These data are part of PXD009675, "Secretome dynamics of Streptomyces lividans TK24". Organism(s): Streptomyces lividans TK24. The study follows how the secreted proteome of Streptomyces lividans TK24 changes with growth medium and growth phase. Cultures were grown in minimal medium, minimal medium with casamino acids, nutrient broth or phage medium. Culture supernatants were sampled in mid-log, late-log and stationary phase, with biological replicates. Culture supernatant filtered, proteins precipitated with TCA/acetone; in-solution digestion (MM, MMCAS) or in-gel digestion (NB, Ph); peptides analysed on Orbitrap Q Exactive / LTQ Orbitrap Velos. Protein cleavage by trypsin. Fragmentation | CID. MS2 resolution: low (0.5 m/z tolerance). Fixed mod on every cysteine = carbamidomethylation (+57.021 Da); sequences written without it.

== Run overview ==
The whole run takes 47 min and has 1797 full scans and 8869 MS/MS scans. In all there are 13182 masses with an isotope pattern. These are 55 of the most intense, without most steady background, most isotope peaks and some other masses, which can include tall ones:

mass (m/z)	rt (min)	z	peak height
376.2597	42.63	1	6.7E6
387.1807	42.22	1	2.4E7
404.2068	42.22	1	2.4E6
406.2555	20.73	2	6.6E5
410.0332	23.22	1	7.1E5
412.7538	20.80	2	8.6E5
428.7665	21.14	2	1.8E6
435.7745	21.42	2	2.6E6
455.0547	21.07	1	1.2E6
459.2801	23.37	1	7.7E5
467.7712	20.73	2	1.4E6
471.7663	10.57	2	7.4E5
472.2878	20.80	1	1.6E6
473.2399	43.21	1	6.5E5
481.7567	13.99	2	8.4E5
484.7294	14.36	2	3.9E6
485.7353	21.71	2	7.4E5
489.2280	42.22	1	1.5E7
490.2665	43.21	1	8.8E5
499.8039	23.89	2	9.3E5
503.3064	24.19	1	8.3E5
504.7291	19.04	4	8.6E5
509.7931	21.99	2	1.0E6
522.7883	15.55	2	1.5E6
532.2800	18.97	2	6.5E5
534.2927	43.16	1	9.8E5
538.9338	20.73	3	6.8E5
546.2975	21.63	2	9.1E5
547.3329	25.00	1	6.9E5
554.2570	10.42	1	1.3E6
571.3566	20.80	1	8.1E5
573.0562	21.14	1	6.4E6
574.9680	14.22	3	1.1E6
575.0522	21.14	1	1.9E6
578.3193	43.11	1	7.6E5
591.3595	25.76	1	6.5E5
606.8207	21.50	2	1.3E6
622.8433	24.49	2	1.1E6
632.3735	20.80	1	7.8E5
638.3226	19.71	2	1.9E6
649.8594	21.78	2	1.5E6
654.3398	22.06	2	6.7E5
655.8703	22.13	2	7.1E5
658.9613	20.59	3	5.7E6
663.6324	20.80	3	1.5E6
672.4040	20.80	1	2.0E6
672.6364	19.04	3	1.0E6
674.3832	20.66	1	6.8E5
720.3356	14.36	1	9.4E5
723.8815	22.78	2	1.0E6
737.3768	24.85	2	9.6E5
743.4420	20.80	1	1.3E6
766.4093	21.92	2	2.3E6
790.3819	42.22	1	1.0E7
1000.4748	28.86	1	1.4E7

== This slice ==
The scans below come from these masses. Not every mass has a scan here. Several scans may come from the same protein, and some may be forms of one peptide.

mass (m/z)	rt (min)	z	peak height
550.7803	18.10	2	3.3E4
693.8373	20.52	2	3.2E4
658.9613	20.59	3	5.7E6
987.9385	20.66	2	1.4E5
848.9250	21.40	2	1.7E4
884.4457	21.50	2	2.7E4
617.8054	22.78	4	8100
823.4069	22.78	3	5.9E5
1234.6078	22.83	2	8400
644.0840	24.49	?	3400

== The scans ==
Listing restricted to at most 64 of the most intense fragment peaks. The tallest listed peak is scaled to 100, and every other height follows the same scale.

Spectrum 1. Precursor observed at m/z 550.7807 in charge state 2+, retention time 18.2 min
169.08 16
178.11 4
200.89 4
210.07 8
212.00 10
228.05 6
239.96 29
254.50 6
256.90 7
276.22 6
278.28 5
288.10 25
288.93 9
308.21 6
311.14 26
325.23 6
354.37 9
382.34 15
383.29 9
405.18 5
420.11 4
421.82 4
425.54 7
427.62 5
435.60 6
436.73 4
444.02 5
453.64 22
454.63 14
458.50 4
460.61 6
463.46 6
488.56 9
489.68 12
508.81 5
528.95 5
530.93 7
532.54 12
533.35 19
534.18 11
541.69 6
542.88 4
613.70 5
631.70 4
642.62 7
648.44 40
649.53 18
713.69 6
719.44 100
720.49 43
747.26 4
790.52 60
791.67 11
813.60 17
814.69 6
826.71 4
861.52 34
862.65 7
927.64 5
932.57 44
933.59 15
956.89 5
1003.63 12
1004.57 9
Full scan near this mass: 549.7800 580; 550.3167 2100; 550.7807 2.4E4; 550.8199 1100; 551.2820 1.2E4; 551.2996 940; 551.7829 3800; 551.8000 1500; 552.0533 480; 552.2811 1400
Peak labels: 288.10: y2 +LR, 488.56: y4 +AE, 648.44: y5 +C, 719.44: y6 +A, 790.52: y7 +A, 861.52: y8 +A, 932.57: y9 +A, 1003.63: y10 +A, 169.08: b2 +PA, 311.14: b4 +AA, 382.34: b5 +A, 813.60: b9, 649.53: y5 isotope, 720.49: y6 isotope, 791.67: y7 isotope, 814.69: b9 isotope, 862.65: y8 isotope, 933.59: y9 isotope, 1004.57: y10 isotope
ID: PAAAAACAELR
ID confidence: 99%
Also possible: n/a

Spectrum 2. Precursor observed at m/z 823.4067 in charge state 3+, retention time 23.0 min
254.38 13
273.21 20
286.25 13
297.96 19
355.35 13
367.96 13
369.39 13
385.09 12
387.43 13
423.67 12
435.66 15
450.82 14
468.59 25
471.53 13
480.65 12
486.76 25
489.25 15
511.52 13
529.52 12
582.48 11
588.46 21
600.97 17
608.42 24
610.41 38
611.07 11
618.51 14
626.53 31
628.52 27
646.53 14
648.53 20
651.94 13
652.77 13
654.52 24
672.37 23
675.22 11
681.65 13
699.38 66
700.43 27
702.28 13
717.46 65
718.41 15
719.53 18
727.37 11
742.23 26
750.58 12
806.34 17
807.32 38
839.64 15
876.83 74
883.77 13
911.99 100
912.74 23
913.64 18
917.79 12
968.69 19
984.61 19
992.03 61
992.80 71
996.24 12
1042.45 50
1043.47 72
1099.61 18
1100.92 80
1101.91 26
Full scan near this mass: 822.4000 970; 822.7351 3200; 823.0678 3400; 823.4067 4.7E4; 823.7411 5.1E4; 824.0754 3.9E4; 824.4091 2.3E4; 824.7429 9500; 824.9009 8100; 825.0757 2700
Peak labels: 648.53: y5, 719.53: y6 +A, 1100.92: y11, 742.23: y15++, 876.83: y18++ +PTA, 911.99: y19++ +A, 992.03: y20++ +C, 1042.45: y21++ +T, 646.53: b6, 717.46: b7 +A, 471.53: y4-NH3, 254.38: b3-H2O, 468.59: b5-H2O, 628.52: b6-H2O, 968.69: b10-H2O, 718.41: b7 isotope, 1101.91: y11 isotope
ID: AVTLTCAPTASGTHPAAAAACAELR
ID confidence: 90%
Also possible: n/a

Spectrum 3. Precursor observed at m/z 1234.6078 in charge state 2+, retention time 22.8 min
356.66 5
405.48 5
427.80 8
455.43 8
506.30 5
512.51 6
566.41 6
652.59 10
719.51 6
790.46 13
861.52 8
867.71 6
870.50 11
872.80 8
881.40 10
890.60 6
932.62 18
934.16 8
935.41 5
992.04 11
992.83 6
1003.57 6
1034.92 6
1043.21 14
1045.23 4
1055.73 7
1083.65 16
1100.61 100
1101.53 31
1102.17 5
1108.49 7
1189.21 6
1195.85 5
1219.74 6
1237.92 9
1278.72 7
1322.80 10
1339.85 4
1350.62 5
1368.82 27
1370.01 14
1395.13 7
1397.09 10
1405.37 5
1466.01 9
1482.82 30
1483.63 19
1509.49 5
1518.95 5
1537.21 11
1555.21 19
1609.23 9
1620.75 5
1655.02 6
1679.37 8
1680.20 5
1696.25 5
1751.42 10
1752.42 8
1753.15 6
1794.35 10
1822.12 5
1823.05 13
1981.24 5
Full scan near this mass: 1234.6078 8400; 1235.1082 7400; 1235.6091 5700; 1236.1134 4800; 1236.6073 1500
The same neutral mass as scan 2, in a different charge state and at about the same time. Recurring here: that scan's y6, y11 and y20++.
Peak labels: 719.51: y6, 790.46: y7 +A, 861.52: y8 +A, 932.62: y9 +A, 1003.57: y10 +A, 1100.61: y11 +P, 1237.92: y12 +H, 1482.82: y15 +SGT, 1655.02: y17 +TA, 1823.05: y19 +AP, 992.04: y20++ +C, 1368.82: b14, 1466.01: b15 +P, 1981.24: b21, 1083.65: y11-NH3, 1219.74: y12-H2O, 867.71: y18-H2O++, 1055.73: b11-H2O, 1350.62: b14-H2O, 1518.95: b16-H2O, 1101.53: y11 isotope, 1370.01: b14 isotope, 1483.63: y15 isotope
ID: AVTLTCAPTASGTHPAAAAACAELR
ID confidence: 99%
Also possible: n/a

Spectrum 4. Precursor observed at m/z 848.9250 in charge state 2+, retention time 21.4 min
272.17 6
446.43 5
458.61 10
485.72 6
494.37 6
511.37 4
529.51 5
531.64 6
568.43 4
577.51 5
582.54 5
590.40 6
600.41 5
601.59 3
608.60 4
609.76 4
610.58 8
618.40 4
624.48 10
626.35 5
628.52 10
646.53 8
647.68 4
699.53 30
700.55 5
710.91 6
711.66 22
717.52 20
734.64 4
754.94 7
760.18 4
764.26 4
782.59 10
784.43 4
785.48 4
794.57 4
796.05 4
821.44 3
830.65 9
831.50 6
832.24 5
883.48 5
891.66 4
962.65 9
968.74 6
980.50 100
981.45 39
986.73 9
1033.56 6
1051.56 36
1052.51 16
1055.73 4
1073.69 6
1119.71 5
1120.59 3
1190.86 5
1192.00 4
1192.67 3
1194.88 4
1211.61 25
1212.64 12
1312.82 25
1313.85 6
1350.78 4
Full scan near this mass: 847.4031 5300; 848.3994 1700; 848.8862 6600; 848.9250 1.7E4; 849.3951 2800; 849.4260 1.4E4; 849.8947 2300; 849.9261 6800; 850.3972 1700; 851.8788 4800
Relative to scan 3, the neutral mass is about 771.37 Da lighter. Moved by the same mass: scan 3's y15 to 711.66 (y8 here), y17 to 883.48 (y10 here), y19 to 1051.56 (y12 here).
Peak labels: 624.48: y7, 711.66: y8 +S, 782.59: y9 +A, 883.48: y10 +T, 980.50: y11 +P, 1051.56: y12 +A, 1211.61: y13 +C, 1312.82: y14 +T, 272.17: b3 +AVT, 646.53: b6 +LTC, 717.52: b7 +A, 986.73: b10 +PTA, 1073.69: b11 +S, 962.65: y11-H2O, 628.52: b6-H2O, 699.53: b7-H2O, 968.74: b10-H2O, 1055.73: b11-H2O, 1350.78: b14-H2O, 458.61: a5, 618.40: a6, 647.68: b6 isotope, 700.55: b7-H2O isotope, 981.45: y11 isotope, 1052.51: y12 isotope, 1212.64: y13 isotope, 1313.85: y14 isotope
ID: AVTLTCAPTASGTHPAAA
ID confidence: 99%
Also possible: n/a

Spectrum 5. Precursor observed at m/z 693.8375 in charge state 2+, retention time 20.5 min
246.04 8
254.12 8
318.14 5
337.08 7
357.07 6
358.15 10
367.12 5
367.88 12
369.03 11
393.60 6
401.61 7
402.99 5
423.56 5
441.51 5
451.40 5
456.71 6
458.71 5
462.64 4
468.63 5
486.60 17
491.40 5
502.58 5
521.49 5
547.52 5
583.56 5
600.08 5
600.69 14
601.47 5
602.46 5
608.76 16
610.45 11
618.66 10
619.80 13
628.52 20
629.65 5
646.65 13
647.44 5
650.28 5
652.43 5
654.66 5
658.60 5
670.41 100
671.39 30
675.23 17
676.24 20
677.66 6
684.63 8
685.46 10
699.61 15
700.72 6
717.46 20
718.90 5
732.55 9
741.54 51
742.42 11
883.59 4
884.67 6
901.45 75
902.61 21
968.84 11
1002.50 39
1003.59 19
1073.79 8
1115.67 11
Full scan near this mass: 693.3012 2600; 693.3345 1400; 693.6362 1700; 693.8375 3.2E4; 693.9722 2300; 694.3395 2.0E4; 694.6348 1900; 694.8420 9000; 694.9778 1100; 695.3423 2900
Compared with scan 4, this peptide measures about 310.17 Da lighter. Shared peaks include scan 4's b7 and b11. Shifted by that mass: scan 4's y11 to 670.41 (y7 here), y12 to 741.54 (y8 here), y13 to 901.45 (y9 here), y14 to 1002.50 (y10 here).
Peak labels: 670.41: y7, 741.54: y8 +A, 901.45: y9 +C, 451.40: y9++, 1002.50: y10 +T, 1115.67: y11 +L, 658.60: y13++ +VT, 486.60: b5, 717.46: b7 +CA, 1073.79: b11, 652.43: y7-H2O, 883.59: y9-H2O, 628.52: b6-H2O, 629.65: b6-H2O isotope, 671.39: y7 isotope, 742.42: y8 isotope, 902.61: y9 isotope, 1003.59: y10 isotope
ID: AVTLTCAPTASGTH
ID confidence: 99%
Also possible: n/a

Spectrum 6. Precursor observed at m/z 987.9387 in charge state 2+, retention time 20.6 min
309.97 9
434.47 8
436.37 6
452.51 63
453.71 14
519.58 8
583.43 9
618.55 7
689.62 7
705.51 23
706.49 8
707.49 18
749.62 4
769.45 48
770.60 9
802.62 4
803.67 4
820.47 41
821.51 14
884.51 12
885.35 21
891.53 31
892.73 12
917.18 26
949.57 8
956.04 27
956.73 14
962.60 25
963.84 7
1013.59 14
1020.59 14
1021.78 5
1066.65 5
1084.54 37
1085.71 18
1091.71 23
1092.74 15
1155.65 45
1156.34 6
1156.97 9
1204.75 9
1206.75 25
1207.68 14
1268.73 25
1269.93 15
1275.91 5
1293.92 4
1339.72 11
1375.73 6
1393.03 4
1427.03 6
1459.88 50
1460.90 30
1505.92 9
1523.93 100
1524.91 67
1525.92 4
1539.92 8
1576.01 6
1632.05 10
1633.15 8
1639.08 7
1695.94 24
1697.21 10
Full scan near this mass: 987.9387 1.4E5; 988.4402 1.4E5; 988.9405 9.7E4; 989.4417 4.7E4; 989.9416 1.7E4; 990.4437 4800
Peak labels: 436.37: y3 +CTR, 583.43: y4 +M[+15.9949], 769.45: y6 +SV, 884.51: y7 +D, 1013.59: y8 +E, 1084.54: y9 +A, 1155.65: y10 +A, 1268.73: y11 +L, 1339.72: y12 +A, 1523.93: y14 +PS, 1695.94: y16 +GD, 917.18: y17++ +H, 452.51: b5, 707.49: b8 +PSA, 891.53: b10 +LA, 962.60: b11 +A, 1091.71: b12 +E, 1206.75: b13 +D, 1293.92: b14 +S, 1539.92: b16 +VM[+15.9949], 1066.65: y9-H2O, 1505.92: y14-H2O, 434.47: b5-H2O, 618.55: b7-H2O, 689.62: b8-H2O, 802.62: b9-H2O, 1375.73: b15-NH3, 770.60: y6 isotope, 892.73: b10 isotope, 1085.71: y9 isotope, 1092.74: b12 isotope, 1207.68: b13 isotope, 1524.91: y14 isotope
ID: AAHGDPSALAAEDSVM[+15.9949]CTR
ID confidence: 99%
Also possible: n/a

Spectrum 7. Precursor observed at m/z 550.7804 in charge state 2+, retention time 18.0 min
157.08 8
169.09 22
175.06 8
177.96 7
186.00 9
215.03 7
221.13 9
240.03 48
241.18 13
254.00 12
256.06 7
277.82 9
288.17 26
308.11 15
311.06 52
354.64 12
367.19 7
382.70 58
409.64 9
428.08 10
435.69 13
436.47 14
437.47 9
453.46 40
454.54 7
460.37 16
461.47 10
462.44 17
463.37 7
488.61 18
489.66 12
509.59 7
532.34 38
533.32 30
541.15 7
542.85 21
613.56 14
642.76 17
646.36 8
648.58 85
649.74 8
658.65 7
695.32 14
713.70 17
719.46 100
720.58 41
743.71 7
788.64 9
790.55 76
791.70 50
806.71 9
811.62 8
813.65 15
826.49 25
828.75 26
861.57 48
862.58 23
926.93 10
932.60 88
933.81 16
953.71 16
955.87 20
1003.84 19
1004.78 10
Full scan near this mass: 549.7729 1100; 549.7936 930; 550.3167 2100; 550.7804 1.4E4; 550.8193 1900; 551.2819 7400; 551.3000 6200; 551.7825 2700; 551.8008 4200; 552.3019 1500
The same precursor as scan 1 and at about the same time. Recurring here: scan 1's y2, y4, y5, y6, y7, y8, y9 and y10.
Peak labels: 175.06: y1 +R, 288.17: y2 +L, 488.61: y4 +AE, 648.58: y5 +C, 719.46: y6 +A, 790.55: y7 +A, 861.57: y8 +A, 932.60: y9 +A, 1003.84: y10 +A, 169.09: b2 +PA, 240.03: b3 +A, 311.06: b4 +A, 453.46: b6 +AA, 613.56: b7 +C, 813.65: b9 +AE, 157.08: y1-H2O, 454.54: b6 isotope, 649.74: y5 isotope, 720.58: y6 isotope, 791.70: y7 isotope, 862.58: y8 isotope, 1004.78: y10 isotope
ID: PAAAAACAELR
ID confidence: 99%
Also possible: n/a

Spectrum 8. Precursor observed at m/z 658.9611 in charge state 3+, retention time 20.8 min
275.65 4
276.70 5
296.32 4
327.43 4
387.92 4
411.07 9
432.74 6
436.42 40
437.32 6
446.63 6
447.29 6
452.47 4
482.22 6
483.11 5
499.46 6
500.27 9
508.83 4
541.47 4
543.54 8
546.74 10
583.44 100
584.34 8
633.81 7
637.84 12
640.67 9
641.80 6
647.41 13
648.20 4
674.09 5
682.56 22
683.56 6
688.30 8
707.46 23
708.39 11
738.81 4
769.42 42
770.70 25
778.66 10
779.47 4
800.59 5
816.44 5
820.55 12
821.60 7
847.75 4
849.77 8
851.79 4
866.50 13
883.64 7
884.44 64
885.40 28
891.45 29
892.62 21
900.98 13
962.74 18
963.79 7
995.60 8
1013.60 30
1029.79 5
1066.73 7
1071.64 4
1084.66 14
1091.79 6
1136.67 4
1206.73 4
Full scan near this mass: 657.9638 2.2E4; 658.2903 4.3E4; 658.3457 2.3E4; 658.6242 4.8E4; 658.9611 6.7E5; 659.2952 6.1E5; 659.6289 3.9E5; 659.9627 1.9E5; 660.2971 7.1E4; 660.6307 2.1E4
The same neutral mass as scan 6, at another charge and at about the same time. Shared peaks include that scan's b12, b13, y3, y4, y6, y7, y8 and y9.
Peak labels: 436.42: y3 +CTR, 583.44: y4 +M[+15.9949], 682.56: y5 +V, 769.42: y6 +S, 884.44: y7 +D, 1013.60: y8 +E, 1084.66: y9 +A, 452.47: b5, 707.46: b8 +PSA, 820.55: b9 +L, 411.07: b9++, 446.63: b10++ +A, 962.74: b11 +A, 1091.79: b12 +E, 546.74: b12++, 1206.73: b13 +D, 647.41: b14++ +S, 770.70: b16++ +VM[+15.9949], 900.98: b18++ +CT, 866.50: y7-H2O, 995.60: y8-H2O, 688.30: b15-H2O++, 437.32: y3 isotope, 584.34: y4 isotope, 683.56: y5 isotope, 708.39: b8 isotope, 821.60: b9 isotope, 885.40: y7 isotope, 963.79: b11 isotope
ID: AAHGDPSALAAEDSVM[+15.9949]CTR
ID confidence: 99%
Also possible: n/a

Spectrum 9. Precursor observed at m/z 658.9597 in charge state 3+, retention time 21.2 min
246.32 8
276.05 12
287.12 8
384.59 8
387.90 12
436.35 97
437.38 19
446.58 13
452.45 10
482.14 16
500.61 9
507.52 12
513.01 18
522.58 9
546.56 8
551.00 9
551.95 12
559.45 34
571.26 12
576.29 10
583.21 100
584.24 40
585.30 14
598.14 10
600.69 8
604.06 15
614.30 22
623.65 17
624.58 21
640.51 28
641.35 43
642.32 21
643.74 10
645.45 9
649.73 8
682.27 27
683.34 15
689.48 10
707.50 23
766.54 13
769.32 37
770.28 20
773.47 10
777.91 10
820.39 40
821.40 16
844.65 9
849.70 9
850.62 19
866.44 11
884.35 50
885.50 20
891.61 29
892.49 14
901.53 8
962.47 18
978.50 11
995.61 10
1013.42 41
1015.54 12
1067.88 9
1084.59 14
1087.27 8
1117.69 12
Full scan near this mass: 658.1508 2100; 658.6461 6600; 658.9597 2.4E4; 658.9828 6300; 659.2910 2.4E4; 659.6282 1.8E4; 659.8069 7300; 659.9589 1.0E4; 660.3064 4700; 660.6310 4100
Same precursor as scan 8 and at about the same time. Shared peaks include scan 8's b11, b12++, y3, y4, y5, y6, y7 and y8.
Peak labels: 276.05: y2 +TR, 436.35: y3 +C, 583.21: y4 +M[+15.9949], 682.27: y5 +V, 769.32: y6 +S, 884.35: y7 +D, 1013.42: y8 +E, 962.47: b11, 546.56: b12++ +E, 604.06: b13++ +D, 850.62: b17++, 437.38: y3 isotope, 584.24: y4 isotope, 683.34: y5 isotope, 770.28: y6 isotope, 885.50: y7 isotope
ID: AAHGDPSALAAEDSVM[+15.9949]CTR
ID confidence: 99%
Also possible: n/a

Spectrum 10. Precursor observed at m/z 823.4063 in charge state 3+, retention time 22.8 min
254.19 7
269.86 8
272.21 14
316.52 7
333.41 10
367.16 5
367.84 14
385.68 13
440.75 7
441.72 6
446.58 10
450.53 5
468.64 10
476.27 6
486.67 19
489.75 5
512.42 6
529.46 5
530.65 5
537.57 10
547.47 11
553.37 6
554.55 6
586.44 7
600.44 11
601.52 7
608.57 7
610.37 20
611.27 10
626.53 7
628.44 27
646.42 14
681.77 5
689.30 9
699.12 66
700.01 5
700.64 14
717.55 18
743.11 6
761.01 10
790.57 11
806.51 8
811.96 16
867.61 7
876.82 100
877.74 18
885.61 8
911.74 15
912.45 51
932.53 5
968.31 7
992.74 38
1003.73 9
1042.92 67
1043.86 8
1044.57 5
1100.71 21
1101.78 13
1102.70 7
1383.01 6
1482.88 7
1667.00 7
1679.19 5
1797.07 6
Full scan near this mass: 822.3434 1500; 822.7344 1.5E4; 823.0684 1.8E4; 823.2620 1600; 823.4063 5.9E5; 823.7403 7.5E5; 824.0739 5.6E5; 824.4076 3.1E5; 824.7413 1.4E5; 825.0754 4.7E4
Same precursor as scan 2 and at about the same time. The peaks in common include that scan's b6, b7, y11, y18++ and y21++.
Peak labels: 790.57: y7, 932.53: y9 +AA, 1003.73: y10 +A, 1100.71: y11 +P, 1482.88: y15, 876.82: y18++ +PTA, 1042.92: y21++ +TCA, 272.21: b3 +AVT, 486.67: b5 +LT, 646.42: b6 +C, 717.55: b7 +A, 537.57: b11++, 1679.19: b18, 610.37: y12-H2O++, 254.19: b3-H2O, 628.44: b6-H2O, 1101.78: y11 isotope
ID: AVTLTCAPTASGTHPAAAAACAELR
ID confidence: 90%
Also possible: n/a

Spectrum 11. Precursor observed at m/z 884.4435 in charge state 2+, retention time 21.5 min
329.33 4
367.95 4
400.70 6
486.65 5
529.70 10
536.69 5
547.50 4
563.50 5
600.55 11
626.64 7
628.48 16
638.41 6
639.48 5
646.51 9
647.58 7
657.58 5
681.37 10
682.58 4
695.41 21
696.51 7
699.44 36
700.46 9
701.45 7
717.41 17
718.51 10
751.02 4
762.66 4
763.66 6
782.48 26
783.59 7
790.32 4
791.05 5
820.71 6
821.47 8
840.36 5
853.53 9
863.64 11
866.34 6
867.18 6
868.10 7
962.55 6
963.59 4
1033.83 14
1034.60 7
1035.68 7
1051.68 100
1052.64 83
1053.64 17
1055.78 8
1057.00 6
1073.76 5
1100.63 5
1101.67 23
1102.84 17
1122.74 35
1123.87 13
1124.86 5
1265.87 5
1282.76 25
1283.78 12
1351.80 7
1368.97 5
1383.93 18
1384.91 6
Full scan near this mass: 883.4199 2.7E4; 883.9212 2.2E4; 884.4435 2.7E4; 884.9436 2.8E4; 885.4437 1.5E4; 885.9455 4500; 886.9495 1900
Compared with scan 4, this peptide measures about 71.04 Da heavier. Recurring here: that scan's b6, b7 and b11. Moved by the same mass: scan 4's y7 to 695.41 (y8 here), y8 to 782.48 (y9 here), y9 to 853.53 (y10 here), y11 to 1051.68 (y12 here), y12 to 1122.74 (y13 here).
Peak labels: 638.41: y7, 695.41: y8 +G, 782.48: y9 +S, 853.53: y10 +A, 1051.68: y12 +PT, 1122.74: y13 +A, 1282.76: y14 +C, 1383.93: y15 +T, 646.51: b6, 717.41: b7 +A, 1073.76: b11, 628.48: b6-H2O, 699.44: b7-H2O, 1055.78: b11-H2O, 1351.80: b14-NH3, 696.51: y8 isotope, 700.46: b7-H2O isotope, 718.51: b7 isotope, 783.59: y9 isotope, 1052.64: y12 isotope, 1123.87: y13 isotope, 1283.78: y14 isotope, 1384.91: y15 isotope
ID: AVTLTCAPTASGTHPAAAA
ID confidence: 99%
Also possible: n/a

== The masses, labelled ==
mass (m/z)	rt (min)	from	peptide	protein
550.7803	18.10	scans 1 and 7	PAAAAACAELR	sti1
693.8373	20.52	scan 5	AVTLTCAPTASGTH	sti1
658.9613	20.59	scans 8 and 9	AAHGDPSALAAEDSVM[+15.9949]CTR	sti1
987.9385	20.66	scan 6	AAHGDPSALAAEDSVM[+15.9949]CTR	sti1
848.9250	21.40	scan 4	AVTLTCAPTASGTHPAAA	sti1
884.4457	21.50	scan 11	AVTLTCAPTASGTHPAAAA	sti1
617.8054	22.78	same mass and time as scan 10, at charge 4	AVTLTCAPTASGTHPAAAAACAELR	sti1
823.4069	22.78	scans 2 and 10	AVTLTCAPTASGTHPAAAAACAELR	sti1
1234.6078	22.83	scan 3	AVTLTCAPTASGTHPAAAAACAELR	sti1
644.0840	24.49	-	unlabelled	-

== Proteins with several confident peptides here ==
- Scans 1, 2, 3, 4, 5, 6, 7, 8, 9, 10 and 11: 6 peptides of Protease inhibitor (sti1, P61153). These scans cover residues 61-104 of its 144 residues.